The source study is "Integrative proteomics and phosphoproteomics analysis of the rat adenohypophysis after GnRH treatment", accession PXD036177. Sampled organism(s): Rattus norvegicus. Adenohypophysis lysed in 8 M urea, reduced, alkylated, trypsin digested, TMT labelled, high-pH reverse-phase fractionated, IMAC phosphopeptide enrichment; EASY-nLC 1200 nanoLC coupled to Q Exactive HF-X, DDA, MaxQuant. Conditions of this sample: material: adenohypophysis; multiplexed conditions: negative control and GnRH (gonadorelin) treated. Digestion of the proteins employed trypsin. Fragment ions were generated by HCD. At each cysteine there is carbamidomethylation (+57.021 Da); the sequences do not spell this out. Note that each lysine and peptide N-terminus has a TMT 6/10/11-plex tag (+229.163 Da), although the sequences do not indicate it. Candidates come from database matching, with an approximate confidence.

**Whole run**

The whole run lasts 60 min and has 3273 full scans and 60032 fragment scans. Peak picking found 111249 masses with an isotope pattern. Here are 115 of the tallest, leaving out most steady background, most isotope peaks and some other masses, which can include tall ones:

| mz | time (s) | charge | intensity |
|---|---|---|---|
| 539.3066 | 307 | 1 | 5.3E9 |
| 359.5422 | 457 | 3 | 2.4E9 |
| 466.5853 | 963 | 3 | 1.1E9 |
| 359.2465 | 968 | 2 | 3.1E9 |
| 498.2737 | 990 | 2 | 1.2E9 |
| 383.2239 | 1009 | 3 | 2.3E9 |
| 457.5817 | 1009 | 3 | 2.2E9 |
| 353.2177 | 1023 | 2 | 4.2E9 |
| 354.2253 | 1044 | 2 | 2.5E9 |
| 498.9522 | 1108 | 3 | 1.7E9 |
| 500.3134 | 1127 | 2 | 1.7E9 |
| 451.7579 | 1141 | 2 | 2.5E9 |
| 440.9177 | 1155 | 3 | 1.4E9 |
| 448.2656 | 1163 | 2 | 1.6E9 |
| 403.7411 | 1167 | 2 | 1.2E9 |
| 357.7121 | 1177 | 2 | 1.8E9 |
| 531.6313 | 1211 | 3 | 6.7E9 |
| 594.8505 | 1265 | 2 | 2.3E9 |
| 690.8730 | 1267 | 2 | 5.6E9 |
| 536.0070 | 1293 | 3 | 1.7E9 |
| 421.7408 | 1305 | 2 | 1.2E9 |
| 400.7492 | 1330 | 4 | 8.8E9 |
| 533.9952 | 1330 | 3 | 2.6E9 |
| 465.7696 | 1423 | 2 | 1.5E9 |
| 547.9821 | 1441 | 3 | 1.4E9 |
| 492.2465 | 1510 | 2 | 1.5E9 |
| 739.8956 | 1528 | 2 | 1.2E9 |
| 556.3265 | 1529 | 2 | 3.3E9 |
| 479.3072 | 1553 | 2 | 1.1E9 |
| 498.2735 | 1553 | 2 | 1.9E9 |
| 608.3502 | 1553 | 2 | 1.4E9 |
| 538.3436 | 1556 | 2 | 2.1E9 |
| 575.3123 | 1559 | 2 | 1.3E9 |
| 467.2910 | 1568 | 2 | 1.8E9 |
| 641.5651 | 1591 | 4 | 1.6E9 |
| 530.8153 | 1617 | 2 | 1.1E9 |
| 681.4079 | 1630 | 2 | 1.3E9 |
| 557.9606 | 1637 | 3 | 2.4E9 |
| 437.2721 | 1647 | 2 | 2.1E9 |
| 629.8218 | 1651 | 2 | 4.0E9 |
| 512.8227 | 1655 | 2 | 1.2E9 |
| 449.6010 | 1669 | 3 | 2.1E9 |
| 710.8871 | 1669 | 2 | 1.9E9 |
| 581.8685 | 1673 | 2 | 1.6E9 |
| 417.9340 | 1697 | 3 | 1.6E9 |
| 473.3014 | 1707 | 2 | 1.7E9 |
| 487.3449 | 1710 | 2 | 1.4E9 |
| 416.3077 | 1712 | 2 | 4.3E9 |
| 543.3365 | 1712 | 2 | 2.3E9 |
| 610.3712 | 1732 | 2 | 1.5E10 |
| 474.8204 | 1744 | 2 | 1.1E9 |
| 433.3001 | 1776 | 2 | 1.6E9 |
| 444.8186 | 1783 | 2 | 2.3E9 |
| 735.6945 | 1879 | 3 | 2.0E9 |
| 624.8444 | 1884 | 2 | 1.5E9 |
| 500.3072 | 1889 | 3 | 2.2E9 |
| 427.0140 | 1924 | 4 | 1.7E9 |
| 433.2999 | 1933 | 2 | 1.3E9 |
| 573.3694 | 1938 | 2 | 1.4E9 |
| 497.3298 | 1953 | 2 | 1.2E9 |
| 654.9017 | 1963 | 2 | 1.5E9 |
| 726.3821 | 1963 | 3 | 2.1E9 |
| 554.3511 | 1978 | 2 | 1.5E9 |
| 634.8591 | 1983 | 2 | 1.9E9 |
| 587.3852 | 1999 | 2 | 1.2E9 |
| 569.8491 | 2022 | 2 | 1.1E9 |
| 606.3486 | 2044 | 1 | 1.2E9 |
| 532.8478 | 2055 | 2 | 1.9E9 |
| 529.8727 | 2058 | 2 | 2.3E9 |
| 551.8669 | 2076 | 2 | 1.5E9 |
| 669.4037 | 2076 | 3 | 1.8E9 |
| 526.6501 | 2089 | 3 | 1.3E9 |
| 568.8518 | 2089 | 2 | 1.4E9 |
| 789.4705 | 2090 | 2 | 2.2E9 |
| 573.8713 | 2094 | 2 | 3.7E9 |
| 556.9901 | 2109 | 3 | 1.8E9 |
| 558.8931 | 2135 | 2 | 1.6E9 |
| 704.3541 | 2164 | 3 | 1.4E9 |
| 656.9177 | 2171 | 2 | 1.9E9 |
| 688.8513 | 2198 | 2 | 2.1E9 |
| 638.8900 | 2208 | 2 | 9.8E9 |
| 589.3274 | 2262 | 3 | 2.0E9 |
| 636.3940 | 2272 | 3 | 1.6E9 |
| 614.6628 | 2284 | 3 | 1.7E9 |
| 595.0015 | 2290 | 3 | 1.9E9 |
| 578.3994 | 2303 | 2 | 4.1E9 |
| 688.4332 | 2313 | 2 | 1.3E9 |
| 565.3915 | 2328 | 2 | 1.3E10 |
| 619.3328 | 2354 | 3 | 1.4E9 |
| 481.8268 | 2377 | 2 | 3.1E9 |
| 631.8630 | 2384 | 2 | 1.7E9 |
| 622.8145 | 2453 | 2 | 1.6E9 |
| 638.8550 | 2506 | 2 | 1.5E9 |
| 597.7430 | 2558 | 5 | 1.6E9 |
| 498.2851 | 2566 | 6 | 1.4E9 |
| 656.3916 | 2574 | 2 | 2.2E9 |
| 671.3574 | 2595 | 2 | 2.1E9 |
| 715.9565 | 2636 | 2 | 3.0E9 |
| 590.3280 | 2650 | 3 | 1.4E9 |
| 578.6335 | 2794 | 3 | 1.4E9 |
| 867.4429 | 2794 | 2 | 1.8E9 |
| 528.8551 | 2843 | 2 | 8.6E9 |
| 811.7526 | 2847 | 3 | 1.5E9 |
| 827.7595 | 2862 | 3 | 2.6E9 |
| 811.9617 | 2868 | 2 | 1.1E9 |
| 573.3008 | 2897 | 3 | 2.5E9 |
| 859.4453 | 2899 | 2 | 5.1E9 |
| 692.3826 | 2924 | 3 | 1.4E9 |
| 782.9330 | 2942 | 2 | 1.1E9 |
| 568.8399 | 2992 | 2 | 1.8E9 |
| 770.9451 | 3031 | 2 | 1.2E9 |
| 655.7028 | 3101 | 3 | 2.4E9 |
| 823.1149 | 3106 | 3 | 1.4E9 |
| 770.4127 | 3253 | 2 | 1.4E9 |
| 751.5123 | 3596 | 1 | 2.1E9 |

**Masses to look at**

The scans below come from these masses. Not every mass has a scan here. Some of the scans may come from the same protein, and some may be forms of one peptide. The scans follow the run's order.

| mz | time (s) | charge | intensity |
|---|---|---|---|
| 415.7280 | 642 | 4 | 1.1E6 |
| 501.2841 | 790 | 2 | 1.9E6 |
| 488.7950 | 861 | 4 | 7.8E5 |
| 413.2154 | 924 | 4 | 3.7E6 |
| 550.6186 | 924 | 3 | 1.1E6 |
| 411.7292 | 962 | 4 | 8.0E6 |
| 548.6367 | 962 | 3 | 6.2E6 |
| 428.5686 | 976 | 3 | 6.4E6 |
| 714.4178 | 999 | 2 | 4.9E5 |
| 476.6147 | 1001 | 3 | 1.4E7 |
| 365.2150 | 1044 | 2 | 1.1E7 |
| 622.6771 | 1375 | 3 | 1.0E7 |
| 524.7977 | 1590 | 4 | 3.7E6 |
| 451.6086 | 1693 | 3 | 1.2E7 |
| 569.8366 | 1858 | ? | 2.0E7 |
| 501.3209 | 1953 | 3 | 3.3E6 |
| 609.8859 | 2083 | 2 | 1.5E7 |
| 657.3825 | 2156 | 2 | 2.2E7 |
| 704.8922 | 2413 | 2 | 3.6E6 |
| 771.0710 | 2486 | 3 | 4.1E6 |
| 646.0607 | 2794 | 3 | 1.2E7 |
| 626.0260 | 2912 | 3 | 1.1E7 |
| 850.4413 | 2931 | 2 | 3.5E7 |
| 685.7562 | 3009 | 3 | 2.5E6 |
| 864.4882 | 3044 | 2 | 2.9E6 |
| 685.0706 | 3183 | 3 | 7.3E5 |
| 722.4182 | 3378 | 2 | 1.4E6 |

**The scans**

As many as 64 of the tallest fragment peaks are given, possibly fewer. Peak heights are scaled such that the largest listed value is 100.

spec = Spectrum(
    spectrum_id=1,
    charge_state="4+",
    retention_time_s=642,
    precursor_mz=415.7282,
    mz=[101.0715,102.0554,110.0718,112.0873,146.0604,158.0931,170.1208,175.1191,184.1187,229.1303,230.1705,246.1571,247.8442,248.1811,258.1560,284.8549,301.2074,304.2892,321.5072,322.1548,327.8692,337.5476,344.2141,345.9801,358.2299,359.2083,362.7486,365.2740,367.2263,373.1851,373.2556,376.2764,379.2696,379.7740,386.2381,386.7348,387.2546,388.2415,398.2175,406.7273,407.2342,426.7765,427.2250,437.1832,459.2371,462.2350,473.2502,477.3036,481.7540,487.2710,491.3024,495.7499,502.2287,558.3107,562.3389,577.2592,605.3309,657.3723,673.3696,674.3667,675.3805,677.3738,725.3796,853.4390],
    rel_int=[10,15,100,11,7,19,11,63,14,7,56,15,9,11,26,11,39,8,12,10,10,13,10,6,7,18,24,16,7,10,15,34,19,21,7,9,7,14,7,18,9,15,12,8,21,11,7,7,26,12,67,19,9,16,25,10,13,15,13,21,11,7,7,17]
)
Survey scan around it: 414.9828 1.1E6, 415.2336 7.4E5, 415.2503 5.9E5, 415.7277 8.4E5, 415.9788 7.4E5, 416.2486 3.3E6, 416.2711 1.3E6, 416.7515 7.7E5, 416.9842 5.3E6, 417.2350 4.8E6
Suggested sequence: HKQELEDM(+15.99)R
How sure: 99%
Assignments: 110.0718 is imm(H) | 491.3024 is b4++ | 175.1191 is y1 | 230.1705 is cleaved tag | 258.1560 is y2-CH4SO | 362.7486 is b2++ | 158.0931 is y1-NH3 | 426.7765 is b3++ | 102.0554 is imm(E) | 184.1187 is b1++ | 284.8549 is b3+++ | 112.0873 is imm(R-NH3) | 322.1548 is y2 | 373.1851 is y3-CH4SO | 101.0715 is imm(Q) | 327.8692 is b4+++ | 502.2287 is y4-CH4SO | 437.1832 is y3 | 367.2263 is b1

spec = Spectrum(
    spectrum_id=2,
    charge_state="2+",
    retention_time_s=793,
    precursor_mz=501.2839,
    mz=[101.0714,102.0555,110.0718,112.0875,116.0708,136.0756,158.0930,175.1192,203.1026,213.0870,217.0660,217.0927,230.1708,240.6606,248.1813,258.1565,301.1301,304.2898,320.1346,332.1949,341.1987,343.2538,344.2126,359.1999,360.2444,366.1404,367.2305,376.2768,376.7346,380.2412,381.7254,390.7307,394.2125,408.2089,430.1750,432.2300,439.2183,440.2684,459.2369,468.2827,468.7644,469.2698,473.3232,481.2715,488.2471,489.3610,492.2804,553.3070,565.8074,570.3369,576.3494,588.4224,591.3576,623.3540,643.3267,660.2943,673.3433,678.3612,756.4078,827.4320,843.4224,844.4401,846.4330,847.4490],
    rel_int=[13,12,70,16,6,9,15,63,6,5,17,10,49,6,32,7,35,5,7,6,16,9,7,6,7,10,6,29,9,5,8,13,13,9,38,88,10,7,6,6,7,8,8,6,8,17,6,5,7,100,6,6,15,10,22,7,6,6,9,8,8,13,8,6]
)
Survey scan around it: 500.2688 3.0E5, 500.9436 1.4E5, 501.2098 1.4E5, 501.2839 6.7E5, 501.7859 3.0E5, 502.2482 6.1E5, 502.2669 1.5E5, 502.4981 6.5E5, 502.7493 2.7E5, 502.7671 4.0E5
Suggested sequence: SDPNLAR
How sure: 85%
Other contenders: none of these (confidence 15%)
Assignments: 570.3369 is y5 | 432.2300 is b2 | 175.1192 is y1 | 230.1708 is cleaved tag | 643.3267 is b4 | 112.0875 is imm(R-NH3) | 158.0930 is y1-NH3 | 756.4078 is b5 | 492.2804 is parent-H2O++ | 553.3070 is y5-NH3

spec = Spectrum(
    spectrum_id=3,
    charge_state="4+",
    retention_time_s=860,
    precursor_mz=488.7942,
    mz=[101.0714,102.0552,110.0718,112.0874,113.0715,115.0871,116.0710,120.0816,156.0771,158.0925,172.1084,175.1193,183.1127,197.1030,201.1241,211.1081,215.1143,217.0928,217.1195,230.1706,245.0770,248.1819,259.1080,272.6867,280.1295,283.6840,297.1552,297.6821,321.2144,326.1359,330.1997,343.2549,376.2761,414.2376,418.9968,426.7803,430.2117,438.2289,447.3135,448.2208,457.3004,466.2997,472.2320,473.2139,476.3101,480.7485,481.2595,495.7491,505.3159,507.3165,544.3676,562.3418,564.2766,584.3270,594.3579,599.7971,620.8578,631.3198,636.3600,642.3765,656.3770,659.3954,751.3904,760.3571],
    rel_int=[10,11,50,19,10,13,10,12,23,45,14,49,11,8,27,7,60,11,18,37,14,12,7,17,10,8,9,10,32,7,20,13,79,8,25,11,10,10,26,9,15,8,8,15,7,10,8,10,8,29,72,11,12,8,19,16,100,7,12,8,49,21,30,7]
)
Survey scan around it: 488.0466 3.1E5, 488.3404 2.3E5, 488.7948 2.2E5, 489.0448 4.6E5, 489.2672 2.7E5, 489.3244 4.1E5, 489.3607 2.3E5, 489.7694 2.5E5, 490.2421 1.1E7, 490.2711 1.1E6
Suggested sequence: KHQVSSDAPPAK
How sure: 99%
Assignments: 620.8578 is b7++ | 376.2761 is y1 | 544.3676 is y3 | 110.0718 is imm(H) | 656.3770 is b8++ | 230.1706 is cleaved tag | 321.2144 is y4++ | 447.3135 is y2 | 272.6867 is y3++ | 426.7803 is b3++ | 101.0714 is imm(Q) | 476.3101 is b4++

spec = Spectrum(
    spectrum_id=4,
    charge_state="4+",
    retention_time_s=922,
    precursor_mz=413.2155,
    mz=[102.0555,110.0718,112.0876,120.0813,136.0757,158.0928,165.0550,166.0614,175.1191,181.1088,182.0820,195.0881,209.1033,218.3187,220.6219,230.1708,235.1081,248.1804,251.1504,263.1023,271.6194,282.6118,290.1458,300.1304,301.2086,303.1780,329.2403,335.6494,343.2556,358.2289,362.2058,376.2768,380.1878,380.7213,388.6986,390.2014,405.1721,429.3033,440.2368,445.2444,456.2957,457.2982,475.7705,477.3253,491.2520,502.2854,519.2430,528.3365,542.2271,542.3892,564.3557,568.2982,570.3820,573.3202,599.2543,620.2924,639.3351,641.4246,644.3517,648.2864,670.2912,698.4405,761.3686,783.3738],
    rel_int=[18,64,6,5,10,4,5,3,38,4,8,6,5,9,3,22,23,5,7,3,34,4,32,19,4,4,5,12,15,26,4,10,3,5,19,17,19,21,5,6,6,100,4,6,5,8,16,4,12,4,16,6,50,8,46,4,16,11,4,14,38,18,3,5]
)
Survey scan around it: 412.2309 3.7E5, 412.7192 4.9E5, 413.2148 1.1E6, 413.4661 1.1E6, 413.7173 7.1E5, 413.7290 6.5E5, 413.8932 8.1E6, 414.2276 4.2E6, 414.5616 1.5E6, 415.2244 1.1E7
Suggested sequence: CEELLHAQHQR
How sure: 99%
Assignments: 110.0718 is imm(H) | 175.1191 is y1 | 230.1708 is cleaved tag | 388.6986 is y6++ | 102.0555 is imm(E) | 390.2014 is b1 | 639.3351 is y5 | 519.2430 is b2 | 648.2864 is b3 | 568.2982 is y4 | 112.0876 is imm(R-NH3) | 445.2444 is y7++ | 440.2368 is y3 | 491.2520 is a2 | 303.1780 is y2 | 362.2058 is a1 | 620.2924 is a3 | 158.0928 is y1-NH3 | 761.3686 is b4 | 380.1878 is y6-NH3++ | 220.6219 is y3++

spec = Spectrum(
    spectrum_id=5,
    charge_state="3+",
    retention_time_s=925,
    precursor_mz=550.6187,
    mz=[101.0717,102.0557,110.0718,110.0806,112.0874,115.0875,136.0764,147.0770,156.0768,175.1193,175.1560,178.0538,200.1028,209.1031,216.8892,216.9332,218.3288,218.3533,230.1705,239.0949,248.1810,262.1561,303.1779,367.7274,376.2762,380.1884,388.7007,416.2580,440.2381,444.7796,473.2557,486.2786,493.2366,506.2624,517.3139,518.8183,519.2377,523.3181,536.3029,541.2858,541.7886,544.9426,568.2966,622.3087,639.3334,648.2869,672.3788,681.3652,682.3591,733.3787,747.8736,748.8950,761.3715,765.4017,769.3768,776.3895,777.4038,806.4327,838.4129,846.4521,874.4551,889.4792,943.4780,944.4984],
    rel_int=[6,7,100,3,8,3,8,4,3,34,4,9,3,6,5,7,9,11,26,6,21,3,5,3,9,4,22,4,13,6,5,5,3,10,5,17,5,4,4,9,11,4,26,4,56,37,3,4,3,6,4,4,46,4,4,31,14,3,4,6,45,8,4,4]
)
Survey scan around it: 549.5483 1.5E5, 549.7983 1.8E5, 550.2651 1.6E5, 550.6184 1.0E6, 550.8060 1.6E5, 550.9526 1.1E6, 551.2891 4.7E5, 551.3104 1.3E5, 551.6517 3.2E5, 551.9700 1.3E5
The same neutral mass as scan 4, at another charge and at about the same time. The peaks in common include scan 4's b3, b4, y1, y2, y3, y4, y5 and y6++.
Suggested sequence: CEELLHAQHQR
How sure: 99%
Assignments: 110.0718 is imm(H) | 639.3334 is y5 | 761.3715 is b4 | 874.4551 is b5 | 648.2869 is b3 | 175.1193 is y1 | 776.3895 is y6 | 568.2966 is y4 | 230.1705 is cleaved tag | 388.7007 is y6++ | 440.2381 is y3 | 506.2624 is b6++ | 889.4792 is y7 | 112.0874 is imm(R-NH3) | 102.0557 is imm(E) | 101.0717 is imm(Q) | 209.1031 is int(HA) | 733.3787 is a4 | 303.1779 is y2 | 544.9426 is parent-NH3+++ | 622.3087 is y5-NH3 | 380.1884 is y6-NH3++ | 200.1028 is int(AQ)

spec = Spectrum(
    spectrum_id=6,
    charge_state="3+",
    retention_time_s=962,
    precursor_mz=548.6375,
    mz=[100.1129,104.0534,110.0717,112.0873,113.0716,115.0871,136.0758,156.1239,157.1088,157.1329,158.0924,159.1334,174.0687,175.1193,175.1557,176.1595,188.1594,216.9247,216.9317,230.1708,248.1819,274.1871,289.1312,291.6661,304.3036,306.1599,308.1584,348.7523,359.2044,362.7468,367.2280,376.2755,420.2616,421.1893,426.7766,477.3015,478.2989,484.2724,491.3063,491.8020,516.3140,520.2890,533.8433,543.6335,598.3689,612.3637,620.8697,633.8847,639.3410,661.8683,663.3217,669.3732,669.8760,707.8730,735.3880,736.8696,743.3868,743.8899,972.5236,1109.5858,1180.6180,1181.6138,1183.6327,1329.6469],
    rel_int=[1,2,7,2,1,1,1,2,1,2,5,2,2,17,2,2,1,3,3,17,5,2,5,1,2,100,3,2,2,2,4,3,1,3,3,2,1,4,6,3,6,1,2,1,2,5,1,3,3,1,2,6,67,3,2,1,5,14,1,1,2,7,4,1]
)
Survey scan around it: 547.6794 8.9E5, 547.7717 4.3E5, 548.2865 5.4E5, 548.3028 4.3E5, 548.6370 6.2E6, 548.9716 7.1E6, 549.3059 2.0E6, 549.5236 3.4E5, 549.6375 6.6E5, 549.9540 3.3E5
Compared with scan 1, the neutral mass is about 15.99 Da lighter. Shared peaks include scan 1's b1, b2++, b3++, b4++ and y1. Shifted by that mass: scan 1's y2 to 306.1599, y3 to 421.1893.
Suggested sequence: HKQELEDMR
How sure: 99%
Assignments: 306.1599 is y2 | 669.8760 is b7++ | 230.1708 is cleaved tag | 175.1193 is y1 | 110.0717 is imm(H) | 491.3063 is b4++ | 289.1312 is y2-NH3 | 612.3637 is b6++ | 158.0924 is y1-NH3 | 367.2280 is b1 | 639.3410 is y8++ | 426.7766 is b3++ | 421.1893 is y3 | 663.3217 is y5 | 104.0534 is imm(M) | 735.3880 is b8++ | 112.0873 is imm(R-NH3) | 362.7468 is b2++ | 157.1088 is y1-H2O

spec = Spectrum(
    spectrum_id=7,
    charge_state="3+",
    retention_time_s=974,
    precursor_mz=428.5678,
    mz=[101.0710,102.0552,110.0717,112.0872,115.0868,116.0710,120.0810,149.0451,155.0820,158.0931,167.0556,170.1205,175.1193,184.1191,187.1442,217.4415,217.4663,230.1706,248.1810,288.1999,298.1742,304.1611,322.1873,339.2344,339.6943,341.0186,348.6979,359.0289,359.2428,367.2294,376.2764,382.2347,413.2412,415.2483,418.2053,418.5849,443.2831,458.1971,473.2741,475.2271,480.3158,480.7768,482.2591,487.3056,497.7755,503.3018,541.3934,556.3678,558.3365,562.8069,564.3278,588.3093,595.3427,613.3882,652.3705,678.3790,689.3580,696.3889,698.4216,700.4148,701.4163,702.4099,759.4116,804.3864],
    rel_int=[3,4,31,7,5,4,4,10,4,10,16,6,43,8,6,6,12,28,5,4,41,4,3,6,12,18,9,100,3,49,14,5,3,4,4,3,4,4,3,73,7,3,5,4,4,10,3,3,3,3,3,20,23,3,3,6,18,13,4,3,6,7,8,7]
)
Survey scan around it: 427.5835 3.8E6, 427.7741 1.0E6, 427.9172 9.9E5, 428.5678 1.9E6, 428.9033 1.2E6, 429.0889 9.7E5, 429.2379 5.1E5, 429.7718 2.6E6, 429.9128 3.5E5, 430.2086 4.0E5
Suggested sequence: HLDTIGNER
How sure: 99%
Assignments: 475.2271 is y4 | 367.2294 is b1 | 175.1193 is y1 | 298.1742 is b3++ | 110.0717 is imm(H) | 230.1706 is cleaved tag | 595.3427 is b3 | 588.3093 is y5 | 689.3580 is y6 | 696.3889 is b4 | 339.6943 is b4-H2O++ | 158.0931 is y1-NH3 | 348.6979 is b4++ | 184.1191 is b1++ | 480.3158 is b2 | 112.0872 is imm(R-NH3) | 804.3864 is y7 | 678.3790 is b4-H2O | 339.2344 is a1 | 482.2591 is b7-NH3++ | 418.2053 is y3 | 304.1611 is y2 | 102.0552 is imm(E) | 458.1971 is y4-NH3

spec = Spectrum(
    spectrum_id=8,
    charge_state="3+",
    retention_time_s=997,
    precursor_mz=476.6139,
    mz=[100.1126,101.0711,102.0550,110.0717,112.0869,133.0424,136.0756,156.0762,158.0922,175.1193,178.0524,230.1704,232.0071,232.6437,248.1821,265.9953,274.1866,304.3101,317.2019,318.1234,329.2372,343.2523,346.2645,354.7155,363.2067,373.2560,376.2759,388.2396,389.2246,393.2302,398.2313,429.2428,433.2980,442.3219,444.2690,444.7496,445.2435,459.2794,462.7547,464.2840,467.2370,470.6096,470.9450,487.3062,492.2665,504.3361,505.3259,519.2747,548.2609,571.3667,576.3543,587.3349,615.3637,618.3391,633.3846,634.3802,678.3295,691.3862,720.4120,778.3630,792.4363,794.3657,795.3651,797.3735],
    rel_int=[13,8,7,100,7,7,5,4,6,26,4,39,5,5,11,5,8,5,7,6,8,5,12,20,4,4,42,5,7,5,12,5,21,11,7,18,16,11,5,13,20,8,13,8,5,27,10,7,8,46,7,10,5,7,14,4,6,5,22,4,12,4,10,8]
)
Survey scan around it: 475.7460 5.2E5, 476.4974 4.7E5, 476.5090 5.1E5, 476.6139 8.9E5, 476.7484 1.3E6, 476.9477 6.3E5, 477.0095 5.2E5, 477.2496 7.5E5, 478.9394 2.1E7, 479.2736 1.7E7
Suggested sequence: LVEHSEQK
How sure: 99%
Assignments: 110.0717 is imm(H) | 571.3667 is b3 | 376.2759 is y1 | 230.1704 is cleaved tag | 504.3361 is y2 | 720.4120 is y4 | 354.7155 is b4++ | 633.3846 is y3 | 470.9450 is parent-NH3+++ | 398.2313 is b5++ | 442.3219 is b2 | 101.0711 is imm(Q) | 470.6096 is parent-H2O+++ | 487.3062 is y2-NH3 | 102.0550 is imm(E) | 389.2246 is b5-H2O++ | 429.2428 is y5++ | 615.3637 is y3-H2O | 462.7547 is b6++ | 343.2523 is b1

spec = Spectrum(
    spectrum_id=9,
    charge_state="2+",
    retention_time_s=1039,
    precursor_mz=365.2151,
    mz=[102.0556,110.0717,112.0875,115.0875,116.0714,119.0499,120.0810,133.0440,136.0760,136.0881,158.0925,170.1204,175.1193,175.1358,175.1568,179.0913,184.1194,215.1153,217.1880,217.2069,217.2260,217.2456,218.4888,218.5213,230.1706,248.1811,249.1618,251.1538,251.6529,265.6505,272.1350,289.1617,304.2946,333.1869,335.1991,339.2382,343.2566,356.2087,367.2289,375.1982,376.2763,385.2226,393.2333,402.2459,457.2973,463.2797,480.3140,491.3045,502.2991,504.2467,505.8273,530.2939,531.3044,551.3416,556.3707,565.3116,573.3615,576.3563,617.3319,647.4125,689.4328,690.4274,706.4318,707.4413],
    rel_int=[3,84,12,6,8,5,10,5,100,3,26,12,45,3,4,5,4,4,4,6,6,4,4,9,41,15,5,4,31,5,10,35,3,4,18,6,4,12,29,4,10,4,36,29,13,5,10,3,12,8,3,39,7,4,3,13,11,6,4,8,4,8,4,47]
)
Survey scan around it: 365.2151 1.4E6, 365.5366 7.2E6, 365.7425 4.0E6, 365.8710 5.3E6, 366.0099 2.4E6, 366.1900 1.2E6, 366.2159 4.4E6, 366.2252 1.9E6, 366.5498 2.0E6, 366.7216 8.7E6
Suggested sequence: not identified

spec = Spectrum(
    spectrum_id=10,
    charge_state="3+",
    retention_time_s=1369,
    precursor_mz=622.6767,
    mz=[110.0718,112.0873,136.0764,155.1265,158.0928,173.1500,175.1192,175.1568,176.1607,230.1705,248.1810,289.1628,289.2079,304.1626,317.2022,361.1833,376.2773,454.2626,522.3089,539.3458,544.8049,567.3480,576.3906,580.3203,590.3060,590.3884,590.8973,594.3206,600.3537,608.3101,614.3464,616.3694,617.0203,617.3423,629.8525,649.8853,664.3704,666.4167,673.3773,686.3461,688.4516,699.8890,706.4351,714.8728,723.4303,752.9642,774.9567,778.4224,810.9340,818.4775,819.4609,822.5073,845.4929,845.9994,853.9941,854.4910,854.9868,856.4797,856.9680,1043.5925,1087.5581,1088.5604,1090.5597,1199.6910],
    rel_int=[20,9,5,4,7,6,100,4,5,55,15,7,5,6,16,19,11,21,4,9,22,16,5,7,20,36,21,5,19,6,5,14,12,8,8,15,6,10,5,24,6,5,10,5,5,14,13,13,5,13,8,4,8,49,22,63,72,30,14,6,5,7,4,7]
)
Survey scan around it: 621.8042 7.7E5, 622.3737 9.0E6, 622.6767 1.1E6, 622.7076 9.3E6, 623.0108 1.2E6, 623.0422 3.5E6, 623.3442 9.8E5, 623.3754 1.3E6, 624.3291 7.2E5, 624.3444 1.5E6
Suggested sequence: EKEQDAVSFQAR
How sure: 99%
Assignments: 175.1192 is y1 | 230.1705 is cleaved tag | 544.8049 is b5++ | 590.3060 is y5-H2O | 778.4224 is y7 | 112.0873 is imm(R-NH3) | 629.8525 is b7++ | 158.0928 is y1-NH3 | 580.3203 is b6++ | 664.3704 is b8-H2O++ | 608.3101 is y5 | 810.9340 is b10++ | 673.3773 is b8++
Another precursor seems to contribute: SHLVGVKPVEADR, charge 3, m/z 622.37; its peaks: 361.1833 is y3 | 454.2626 is b2 | 567.3480 is b3 | 666.4167 is b4 | 686.3461 is y6 | 723.4303 is b5 | 822.5073 is b6 | 1199.6910 is y9

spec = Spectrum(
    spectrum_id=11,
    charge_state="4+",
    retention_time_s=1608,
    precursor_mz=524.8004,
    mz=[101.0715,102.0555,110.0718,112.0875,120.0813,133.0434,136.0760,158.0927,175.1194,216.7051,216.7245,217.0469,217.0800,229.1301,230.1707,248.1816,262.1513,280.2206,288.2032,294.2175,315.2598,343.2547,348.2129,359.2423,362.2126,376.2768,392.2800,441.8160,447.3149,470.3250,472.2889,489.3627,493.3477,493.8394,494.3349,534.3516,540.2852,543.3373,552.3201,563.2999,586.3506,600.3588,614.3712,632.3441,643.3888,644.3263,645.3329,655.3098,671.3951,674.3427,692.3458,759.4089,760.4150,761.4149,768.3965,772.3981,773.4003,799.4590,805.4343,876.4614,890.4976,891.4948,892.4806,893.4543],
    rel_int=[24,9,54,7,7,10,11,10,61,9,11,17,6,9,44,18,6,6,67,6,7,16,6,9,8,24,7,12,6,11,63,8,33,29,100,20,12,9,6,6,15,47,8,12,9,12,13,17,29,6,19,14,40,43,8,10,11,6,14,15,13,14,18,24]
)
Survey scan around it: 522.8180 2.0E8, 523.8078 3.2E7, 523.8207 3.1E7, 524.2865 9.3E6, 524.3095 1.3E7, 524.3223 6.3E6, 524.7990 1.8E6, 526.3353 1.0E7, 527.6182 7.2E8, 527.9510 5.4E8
Suggested sequence: KPVVGQCTIDHLDR
How sure: 98%
Assignments: 175.1194 is y1 | 110.0718 is imm(H) | 230.1707 is cleaved tag | 101.0715 is imm(Q) | 534.3516 is b6++ | 655.3098 is y5 | 540.2852 is y4 | 441.8160 is b4++ | 470.3250 is b5++ | 158.0927 is y1-NH3 | 133.0434 is imm(C(cam)) | 614.3712 is b7++ | 768.3965 is y6 | 112.0875 is imm(R-NH3) | 392.2800 is b3++ | 294.2175 is b1++

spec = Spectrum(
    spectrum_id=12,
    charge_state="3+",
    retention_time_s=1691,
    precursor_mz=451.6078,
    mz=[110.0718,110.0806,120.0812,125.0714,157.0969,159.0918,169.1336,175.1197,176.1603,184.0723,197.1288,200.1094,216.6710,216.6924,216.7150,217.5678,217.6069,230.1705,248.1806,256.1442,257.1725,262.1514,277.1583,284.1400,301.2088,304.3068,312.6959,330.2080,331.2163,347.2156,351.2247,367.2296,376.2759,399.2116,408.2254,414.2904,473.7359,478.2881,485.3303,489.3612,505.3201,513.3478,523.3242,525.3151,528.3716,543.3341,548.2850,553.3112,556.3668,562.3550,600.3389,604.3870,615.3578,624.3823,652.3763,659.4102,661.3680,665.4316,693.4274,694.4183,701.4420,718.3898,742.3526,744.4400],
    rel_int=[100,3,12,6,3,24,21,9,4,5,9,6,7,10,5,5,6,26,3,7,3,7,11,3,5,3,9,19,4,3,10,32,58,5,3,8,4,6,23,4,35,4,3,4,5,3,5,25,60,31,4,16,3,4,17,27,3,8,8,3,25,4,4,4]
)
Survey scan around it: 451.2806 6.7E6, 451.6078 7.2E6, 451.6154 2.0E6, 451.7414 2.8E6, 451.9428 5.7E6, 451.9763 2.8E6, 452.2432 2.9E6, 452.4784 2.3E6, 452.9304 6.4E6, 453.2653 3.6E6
Suggested sequence: HWVPVEK
How sure: 98%
Assignments: 110.0718 is imm(H) | 376.2759 is y1 | 505.3201 is y2 | 367.2296 is b1 | 230.1705 is cleaved tag | 701.4420 is y4 | 553.3112 is b2 | 159.0918 is imm(W) | 169.1336 is int(VP-CO) | 652.3763 is b3 | 604.3870 is y3 | 277.1583 is b2++ | 351.2247 is y4++ | 197.1288 is int(VP) | 624.3823 is a3 | 525.3151 is a2

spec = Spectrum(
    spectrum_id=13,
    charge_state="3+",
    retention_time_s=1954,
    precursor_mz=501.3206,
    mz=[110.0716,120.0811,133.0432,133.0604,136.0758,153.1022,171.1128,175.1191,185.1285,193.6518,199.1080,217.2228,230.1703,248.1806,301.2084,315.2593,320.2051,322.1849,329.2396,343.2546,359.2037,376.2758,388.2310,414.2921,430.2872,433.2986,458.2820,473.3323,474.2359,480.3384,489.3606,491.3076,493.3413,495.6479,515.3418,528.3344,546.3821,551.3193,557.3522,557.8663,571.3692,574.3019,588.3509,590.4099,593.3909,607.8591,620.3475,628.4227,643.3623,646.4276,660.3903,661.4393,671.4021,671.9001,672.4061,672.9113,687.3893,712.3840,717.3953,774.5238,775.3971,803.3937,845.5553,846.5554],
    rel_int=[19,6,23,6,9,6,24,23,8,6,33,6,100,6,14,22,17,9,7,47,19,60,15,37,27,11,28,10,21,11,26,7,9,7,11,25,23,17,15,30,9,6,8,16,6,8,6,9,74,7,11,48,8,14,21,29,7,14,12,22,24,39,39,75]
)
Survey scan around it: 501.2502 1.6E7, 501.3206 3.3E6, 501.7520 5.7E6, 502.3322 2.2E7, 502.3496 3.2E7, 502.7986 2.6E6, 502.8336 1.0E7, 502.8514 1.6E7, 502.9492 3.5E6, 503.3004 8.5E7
Suggested sequence: KLSLVDVNR
How sure: 40%
Other contenders: VGSRVEVIGK (confidence 15%); none of these (confidence 45%)
Assignments (top candidate): 230.1703 is cleaved tag | 557.8663 is b6++ | 175.1191 is y1 | 388.2310 is y3 | 495.6479 is parent-NH3+++

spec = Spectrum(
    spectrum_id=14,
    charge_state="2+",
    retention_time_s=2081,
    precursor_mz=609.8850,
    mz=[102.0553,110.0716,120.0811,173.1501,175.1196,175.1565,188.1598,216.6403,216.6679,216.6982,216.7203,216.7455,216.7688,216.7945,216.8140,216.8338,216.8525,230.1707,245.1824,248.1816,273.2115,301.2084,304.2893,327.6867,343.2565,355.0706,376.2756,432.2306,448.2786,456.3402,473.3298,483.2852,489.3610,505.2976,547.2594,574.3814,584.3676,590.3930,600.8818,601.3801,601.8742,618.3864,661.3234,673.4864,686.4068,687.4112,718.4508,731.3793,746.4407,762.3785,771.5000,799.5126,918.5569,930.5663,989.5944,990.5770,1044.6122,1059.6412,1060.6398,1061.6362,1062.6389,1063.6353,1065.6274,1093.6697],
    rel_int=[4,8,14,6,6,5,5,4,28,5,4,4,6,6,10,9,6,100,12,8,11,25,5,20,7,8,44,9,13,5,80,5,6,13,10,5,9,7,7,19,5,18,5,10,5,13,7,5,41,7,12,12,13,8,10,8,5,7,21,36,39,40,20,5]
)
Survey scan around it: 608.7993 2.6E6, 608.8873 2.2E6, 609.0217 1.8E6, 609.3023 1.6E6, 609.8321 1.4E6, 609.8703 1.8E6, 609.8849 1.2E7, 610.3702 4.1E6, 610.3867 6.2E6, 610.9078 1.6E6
Suggested sequence: AFGLQPK
How sure: 99%
Assignments: 230.1707 is cleaved tag | 473.3298 is y2 | 376.2756 is y1 | 746.4407 is b5 | 301.2084 is b1 | 601.3801 is y3 | 618.3864 is b4 | 120.0811 is imm(F) | 918.5569 is y6 | 448.2786 is b2 | 505.2976 is b3 | 771.5000 is y5 | 273.2115 is a1 | 584.3676 is y3-NH3 | 718.4508 is a5 | 600.8818 is parent-H2O++

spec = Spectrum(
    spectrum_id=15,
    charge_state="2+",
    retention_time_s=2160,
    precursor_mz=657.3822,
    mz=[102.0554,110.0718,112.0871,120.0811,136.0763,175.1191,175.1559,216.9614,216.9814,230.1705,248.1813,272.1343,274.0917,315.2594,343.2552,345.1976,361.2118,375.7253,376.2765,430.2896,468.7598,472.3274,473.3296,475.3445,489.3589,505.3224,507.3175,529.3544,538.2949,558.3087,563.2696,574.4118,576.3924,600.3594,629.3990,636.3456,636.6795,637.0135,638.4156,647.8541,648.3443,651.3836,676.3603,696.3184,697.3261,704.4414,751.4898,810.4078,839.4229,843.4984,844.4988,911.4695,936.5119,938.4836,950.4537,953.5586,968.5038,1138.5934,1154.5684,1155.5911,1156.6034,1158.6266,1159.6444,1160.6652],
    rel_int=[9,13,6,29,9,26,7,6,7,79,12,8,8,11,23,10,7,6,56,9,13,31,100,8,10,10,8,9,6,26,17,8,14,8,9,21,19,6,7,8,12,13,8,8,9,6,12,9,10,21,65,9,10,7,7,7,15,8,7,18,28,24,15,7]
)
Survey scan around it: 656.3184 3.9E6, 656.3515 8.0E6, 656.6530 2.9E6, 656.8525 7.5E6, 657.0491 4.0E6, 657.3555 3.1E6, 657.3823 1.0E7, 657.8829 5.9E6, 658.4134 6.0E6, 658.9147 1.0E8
Suggested sequence: MSDIYVK
How sure: 99%
Assignments: 230.1705 is cleaved tag | 376.2765 is y1 | 563.2696 is b3 | 468.7598 is y6-NH3++ | 751.4898 is y4 | 839.4229 is b5 | 936.5119 is y6-NH3 | 136.0763 is imm(Y) | 676.3603 is b4 | 475.3445 is y2 | 953.5586 is y6 | 361.2118 is b1 | 638.4156 is y3 | 938.4836 is b6

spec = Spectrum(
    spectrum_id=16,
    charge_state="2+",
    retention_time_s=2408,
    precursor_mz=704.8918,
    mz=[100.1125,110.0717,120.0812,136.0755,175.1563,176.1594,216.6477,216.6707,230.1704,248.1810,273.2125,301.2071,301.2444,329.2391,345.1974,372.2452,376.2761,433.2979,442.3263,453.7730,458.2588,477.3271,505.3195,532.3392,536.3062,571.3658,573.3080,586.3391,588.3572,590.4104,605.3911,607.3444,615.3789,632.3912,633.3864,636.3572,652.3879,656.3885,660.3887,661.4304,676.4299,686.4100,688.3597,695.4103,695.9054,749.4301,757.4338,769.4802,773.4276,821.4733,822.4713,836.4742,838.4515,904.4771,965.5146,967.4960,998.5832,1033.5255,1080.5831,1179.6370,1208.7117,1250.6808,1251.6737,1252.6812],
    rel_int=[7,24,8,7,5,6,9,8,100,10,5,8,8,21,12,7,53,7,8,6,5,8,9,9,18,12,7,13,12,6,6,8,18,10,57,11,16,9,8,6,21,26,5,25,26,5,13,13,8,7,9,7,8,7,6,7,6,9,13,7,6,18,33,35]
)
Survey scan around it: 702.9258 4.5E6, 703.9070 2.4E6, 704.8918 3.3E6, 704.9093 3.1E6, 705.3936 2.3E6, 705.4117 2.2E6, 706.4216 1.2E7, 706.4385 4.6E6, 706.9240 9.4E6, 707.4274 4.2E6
Suggested sequence: DVESLMEK
How sure: 99%
Assignments: 230.1704 is cleaved tag | 376.2761 is y1 | 345.1974 is b1 | 636.3572 is y3 | 505.3195 is y2 | 1033.5255 is b7 | 773.4276 is b5 | 836.4742 is y5 | 573.3080 is b3 | 904.4771 is b6 | 965.5146 is y6 | 749.4301 is y4

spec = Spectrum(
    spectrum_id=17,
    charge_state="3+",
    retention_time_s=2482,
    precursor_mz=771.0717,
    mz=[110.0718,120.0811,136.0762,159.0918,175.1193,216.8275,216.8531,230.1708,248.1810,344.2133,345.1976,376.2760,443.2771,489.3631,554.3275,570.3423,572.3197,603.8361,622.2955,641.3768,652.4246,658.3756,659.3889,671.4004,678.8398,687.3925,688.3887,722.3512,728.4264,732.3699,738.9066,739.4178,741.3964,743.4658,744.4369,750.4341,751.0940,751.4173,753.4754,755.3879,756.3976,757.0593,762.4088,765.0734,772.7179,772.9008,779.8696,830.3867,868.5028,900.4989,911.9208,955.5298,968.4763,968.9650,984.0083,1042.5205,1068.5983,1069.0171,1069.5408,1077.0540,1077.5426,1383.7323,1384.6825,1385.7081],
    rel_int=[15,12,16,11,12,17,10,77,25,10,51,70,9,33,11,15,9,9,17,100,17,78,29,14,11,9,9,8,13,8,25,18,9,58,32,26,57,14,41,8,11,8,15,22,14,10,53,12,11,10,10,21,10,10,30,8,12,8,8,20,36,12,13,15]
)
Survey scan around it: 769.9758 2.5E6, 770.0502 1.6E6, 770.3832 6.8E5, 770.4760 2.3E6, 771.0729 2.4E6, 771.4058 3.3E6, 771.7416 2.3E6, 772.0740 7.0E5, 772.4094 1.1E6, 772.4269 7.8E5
Suggested sequence: DNRPQGWCLSDTYLK
How sure: 99%
Assignments: 230.1708 is cleaved tag | 376.2760 is y1 | 779.8696 is b11++ | 345.1976 is b1 | 753.4754 is y4 | 489.3631 is y2 | 984.0083 is y14++ | 765.0734 is parent-H2O+++ | 955.5298 is y6 | 652.4246 is y3 | 622.2955 is b8++ | 136.0762 is imm(Y) | 830.3867 is b12++ | 1068.5983 is y7 | 868.5028 is y5 | 678.8398 is b9++ | 159.0918 is imm(W) | 911.9208 is b13++ | 968.4763 is b14++ | 722.3512 is b10++

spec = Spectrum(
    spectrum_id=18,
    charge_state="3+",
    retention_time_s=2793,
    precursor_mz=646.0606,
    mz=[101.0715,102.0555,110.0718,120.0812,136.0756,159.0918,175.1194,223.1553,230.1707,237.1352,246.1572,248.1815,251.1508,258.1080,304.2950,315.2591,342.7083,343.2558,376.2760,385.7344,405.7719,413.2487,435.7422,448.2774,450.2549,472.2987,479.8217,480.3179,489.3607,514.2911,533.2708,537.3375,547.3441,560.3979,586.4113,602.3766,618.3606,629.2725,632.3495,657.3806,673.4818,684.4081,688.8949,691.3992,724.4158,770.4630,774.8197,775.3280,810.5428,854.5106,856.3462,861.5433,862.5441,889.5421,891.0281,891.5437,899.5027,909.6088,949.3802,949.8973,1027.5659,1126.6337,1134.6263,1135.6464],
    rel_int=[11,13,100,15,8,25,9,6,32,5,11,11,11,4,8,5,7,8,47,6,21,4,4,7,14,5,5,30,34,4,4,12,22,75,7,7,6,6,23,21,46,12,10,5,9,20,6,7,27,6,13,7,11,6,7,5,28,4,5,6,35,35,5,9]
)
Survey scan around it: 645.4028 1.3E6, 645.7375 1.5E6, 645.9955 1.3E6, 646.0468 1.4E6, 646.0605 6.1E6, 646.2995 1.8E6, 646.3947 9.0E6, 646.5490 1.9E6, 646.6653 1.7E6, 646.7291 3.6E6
Suggested sequence: LEANLEQVHLALK
How sure: 99%
Assignments: 110.0718 is imm(H) | 560.3979 is y3 | 376.2760 is y1 | 673.4818 is y4 | 1126.6337 is b8 | 1027.5659 is b7 | 489.3607 is y2 | 230.1707 is cleaved tag | 899.5027 is b6 | 810.5428 is y5 | 632.3495 is b9++ | 657.3806 is b4 | 405.7719 is y5++ | 770.4630 is b5 | 102.0555 is imm(E) | 251.1508 is int(HL) | 101.0715 is imm(Q) | 688.8949 is b10++ | 724.4158 is b11++ | 343.2558 is b1 | 223.1553 is int(HL-CO) | 237.1352 is int(VH) | 472.2987 is b2 | 315.2591 is a1 | 909.6088 is y6 | 258.1080 is int(EQ)

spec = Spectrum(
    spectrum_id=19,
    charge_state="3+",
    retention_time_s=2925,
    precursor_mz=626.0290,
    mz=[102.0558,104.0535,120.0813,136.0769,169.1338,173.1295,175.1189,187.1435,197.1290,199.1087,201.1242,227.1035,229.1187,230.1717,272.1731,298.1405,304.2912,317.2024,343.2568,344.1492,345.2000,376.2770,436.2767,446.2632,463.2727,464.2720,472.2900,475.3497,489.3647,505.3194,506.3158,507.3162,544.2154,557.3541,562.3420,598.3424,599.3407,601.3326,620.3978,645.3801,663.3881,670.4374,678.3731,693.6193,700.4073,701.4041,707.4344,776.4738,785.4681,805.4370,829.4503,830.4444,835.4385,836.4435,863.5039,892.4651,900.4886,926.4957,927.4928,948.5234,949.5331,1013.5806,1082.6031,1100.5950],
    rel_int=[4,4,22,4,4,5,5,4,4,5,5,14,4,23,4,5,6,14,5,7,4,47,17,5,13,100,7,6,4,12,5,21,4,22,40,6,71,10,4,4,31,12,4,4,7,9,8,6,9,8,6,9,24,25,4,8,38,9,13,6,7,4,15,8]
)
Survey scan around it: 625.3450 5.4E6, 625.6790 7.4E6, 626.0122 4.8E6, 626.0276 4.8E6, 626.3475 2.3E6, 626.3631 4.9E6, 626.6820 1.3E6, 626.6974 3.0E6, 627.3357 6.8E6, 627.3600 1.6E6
Suggested sequence: DVILDDLSLTGEK
How sure: 99%
Assignments: 376.2770 is y1 | 562.3420 is y3 | 900.4886 is b6 | 663.3881 is y4 | 230.1717 is cleaved tag | 557.3541 is b3 | 1082.6031 is b8-H2O | 317.2024 is a1 | 505.3194 is y2 | 670.4374 is b4 | 785.4681 is b5 | 1100.5950 is b8 | 344.1492 is int(LDD) | 776.4738 is y5 | 863.5039 is y6 | 102.0558 is imm(E) | 1013.5806 is b7 | 345.2000 is b1 | 645.3801 is y4-H2O

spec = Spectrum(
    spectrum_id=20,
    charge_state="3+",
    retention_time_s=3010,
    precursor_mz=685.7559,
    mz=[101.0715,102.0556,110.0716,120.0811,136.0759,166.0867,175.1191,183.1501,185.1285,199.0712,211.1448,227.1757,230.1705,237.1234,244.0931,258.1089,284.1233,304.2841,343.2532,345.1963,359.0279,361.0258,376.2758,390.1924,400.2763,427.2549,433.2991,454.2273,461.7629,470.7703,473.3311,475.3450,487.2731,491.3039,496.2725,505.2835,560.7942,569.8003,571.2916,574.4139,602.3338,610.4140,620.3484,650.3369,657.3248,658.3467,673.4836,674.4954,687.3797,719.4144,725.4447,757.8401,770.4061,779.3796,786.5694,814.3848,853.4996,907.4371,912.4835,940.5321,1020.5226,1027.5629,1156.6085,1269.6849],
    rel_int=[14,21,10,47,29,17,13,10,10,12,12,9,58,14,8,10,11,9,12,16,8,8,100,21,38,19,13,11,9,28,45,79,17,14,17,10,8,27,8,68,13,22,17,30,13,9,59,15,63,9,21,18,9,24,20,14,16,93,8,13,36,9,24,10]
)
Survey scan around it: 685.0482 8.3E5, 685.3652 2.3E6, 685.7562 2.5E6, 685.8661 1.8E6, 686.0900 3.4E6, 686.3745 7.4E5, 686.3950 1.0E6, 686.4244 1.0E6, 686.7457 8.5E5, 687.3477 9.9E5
Suggested sequence: GIPLDQSSELLVVVK
How sure: 99%
Assignments: 376.2758 is y1 | 475.3450 is y2 | 574.4139 is y3 | 673.4836 is y4 | 230.1705 is cleaved tag | 400.2763 is b2 | 1156.6085 is b9 | 610.4140 is b4 | 102.0556 is imm(E) | 725.4447 is b5 | 786.5694 is y5 | 853.4996 is b6 | 101.0715 is imm(Q) | 940.5321 is b7 | 454.2273 is int(PLDQ) | 1269.6849 is b10 | 1027.5629 is b8

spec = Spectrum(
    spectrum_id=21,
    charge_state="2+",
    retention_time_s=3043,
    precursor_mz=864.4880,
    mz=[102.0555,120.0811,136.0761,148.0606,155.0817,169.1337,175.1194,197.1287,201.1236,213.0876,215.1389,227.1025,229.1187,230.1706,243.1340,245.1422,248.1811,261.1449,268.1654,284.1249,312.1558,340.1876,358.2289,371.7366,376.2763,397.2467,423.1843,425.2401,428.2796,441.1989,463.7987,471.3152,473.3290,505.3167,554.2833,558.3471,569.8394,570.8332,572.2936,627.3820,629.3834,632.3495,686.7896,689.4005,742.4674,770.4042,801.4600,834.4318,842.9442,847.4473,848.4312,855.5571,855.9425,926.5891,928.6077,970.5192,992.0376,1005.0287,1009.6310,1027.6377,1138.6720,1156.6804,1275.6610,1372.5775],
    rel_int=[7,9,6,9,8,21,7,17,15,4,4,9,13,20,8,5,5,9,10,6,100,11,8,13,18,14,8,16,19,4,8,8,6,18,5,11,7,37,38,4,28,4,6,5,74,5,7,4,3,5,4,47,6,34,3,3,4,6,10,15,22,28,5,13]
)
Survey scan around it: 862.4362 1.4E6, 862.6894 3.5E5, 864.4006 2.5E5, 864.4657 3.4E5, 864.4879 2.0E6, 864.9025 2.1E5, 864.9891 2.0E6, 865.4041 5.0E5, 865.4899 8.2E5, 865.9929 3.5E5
Suggested sequence: QLSALIATEPVDIE
How sure: 99%
Assignments: 312.1558 is int(PVD) | 742.4674 is b5 | 855.5571 is b6 | 572.2936 is y5 | 926.5891 is b7 | 629.3834 is b4 | 1156.6804 is b9 | 1138.6720 is b9-H2O | 169.1337 is int(PV-CO) | 230.1706 is cleaved tag | 197.1287 is int(PV) | 425.2401 is int(PVDI) | 1027.6377 is b8 | 201.1236 is int(LS) | 229.1187 is int(DI) | 558.3471 is b3 | 1009.6310 is b8-H2O | 227.1025 is int(EP) | 261.1449 is y2 | 148.0606 is y1 | 358.2289 is b1 | 471.3152 is b2 | 243.1340 is y2-H2O | 102.0555 is imm(E) | 554.2833 is y5-H2O | 441.1989 is int(EPVD)

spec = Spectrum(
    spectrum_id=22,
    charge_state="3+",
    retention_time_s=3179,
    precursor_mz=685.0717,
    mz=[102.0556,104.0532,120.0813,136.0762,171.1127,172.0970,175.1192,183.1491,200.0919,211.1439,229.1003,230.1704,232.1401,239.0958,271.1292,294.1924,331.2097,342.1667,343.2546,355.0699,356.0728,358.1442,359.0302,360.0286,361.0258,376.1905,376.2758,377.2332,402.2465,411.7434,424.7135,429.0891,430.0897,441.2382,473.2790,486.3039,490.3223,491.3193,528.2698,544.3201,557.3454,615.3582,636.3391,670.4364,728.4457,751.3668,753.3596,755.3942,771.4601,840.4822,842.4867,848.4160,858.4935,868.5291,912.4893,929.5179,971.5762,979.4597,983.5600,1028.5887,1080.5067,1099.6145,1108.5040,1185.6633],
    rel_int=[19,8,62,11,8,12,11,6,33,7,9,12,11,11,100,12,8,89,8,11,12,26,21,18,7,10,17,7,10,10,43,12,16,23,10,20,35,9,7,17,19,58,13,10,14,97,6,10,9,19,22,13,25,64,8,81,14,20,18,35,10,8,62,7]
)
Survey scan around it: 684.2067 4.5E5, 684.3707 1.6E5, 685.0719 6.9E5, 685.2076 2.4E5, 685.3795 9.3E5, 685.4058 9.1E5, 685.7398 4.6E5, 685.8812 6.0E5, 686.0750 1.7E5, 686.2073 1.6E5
Suggested sequence: LFPPSSLVDPTLAPLTR
How sure: 99%
Assignments: 868.5291 is y8 | 120.0813 is imm(F) | 490.3223 is b2 | 858.4935 is b6 | 486.3039 is y4 | 840.4822 is b6-H2O | 557.3454 is y5 | 983.5600 is y9 | 971.5762 is b7 | 230.1704 is cleaved tag | 175.1192 is y1 | 771.4601 is b5 | 343.2546 is b1 | 1185.6633 is b9 | 377.2332 is y7-H2O++

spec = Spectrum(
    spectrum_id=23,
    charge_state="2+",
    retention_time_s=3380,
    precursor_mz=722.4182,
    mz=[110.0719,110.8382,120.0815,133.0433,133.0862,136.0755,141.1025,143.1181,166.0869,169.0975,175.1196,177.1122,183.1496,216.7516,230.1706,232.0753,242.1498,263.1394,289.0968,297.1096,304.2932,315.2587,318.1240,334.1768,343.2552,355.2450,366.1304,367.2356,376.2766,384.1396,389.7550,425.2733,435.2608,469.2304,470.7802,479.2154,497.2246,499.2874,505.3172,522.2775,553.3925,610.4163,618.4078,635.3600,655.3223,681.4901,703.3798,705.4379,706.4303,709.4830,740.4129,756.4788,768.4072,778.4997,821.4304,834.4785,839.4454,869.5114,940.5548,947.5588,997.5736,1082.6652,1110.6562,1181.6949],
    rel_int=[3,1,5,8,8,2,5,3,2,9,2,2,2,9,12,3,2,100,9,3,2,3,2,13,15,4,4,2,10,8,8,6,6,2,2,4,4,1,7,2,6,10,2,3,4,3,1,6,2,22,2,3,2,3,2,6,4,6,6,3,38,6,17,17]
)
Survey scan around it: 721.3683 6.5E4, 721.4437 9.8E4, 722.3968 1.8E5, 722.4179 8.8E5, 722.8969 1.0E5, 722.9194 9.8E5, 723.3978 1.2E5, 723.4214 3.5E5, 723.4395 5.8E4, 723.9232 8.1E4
Suggested sequence: no reliable match

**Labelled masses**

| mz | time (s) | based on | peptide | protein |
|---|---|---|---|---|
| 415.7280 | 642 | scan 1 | HKQELEDM(+15.99)R | Ccdc91 |
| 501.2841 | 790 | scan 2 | SDPNLAR | Rims2 (or a close relative) |
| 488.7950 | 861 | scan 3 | KHQVSSDAPPAK | Ddx31 |
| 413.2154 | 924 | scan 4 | CEELLHAQHQR | Ccdc91 |
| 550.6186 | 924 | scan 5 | CEELLHAQHQR | Ccdc91 |
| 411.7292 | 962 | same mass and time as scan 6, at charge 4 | HKQELEDMR | Ccdc91 |
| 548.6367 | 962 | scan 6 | HKQELEDMR | Ccdc91 |
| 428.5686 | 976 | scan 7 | HLDTIGNER | Ddx31 |
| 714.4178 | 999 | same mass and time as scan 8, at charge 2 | LVEHSEQK | Dysf |
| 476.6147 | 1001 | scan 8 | LVEHSEQK | Dysf |
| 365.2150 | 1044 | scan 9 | unknown | - |
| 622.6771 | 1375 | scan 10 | EKEQDAVSFQAR | Ccdc91 |
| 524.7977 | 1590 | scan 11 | KPVVGQCTIDHLDR | a variant or close relative of Dysf |
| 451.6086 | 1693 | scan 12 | HWVPVEK | Dysf |
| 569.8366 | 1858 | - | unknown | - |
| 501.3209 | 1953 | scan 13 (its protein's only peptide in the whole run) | KLSLVDVNR (only a guess) | Spryd4, if the peptide is right (rests on one peptide) |
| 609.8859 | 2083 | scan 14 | AFGLQPK | Dysf |
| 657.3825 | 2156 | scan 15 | MSDIYVK | Dysf |
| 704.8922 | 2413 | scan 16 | DVESLMEK | Ccdc91 |
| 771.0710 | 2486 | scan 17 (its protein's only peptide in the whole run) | DNRPQGWCLSDTYLK | Med23 (rests on one peptide) |
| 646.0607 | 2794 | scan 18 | LEANLEQVHLALK | Dysf |
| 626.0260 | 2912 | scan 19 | DVILDDLSLTGEK | Dysf |
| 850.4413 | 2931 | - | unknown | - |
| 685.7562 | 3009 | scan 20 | GIPLDQSSELLVVVK | Dysf |
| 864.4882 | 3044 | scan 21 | QLSALIATEPVDIE | Ccdc91 |
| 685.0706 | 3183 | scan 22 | LFPPSSLVDPTLAPLTR | Rims2 (or a close relative) |
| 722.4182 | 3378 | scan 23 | unknown | - |

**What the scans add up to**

- Scans 1, 4, 5, 6, 10, 16 and 21: 5 peptides of Coiled-coil domain-containing protein 91 (Ccdc91, Q6AY97). These scans cover residues 159-166, 177-188, 196-204, 248-258 and 429-442 of its 442 residues.
- Scans 2 and 22: 2 peptides of Regulating synaptic membrane exocytosis protein 2 (Rims2, Q9JIS1). These scans cover residues 335-341 and 1521-1537 of its 1555 residues. Each could also come from a close relative.
- Scans 3 and 7: 2 peptides of ATP-dependent RNA helicase (Ddx31, A6JTQ2). These scans cover residues 11-22 and 57-65 of its 682 residues.
- Scans 8, 11, 12, 14, 15, 18, 19 and 20: 8 peptides of Dysferlin (Dysf, A0A0G2K7B6) or of its close relatives.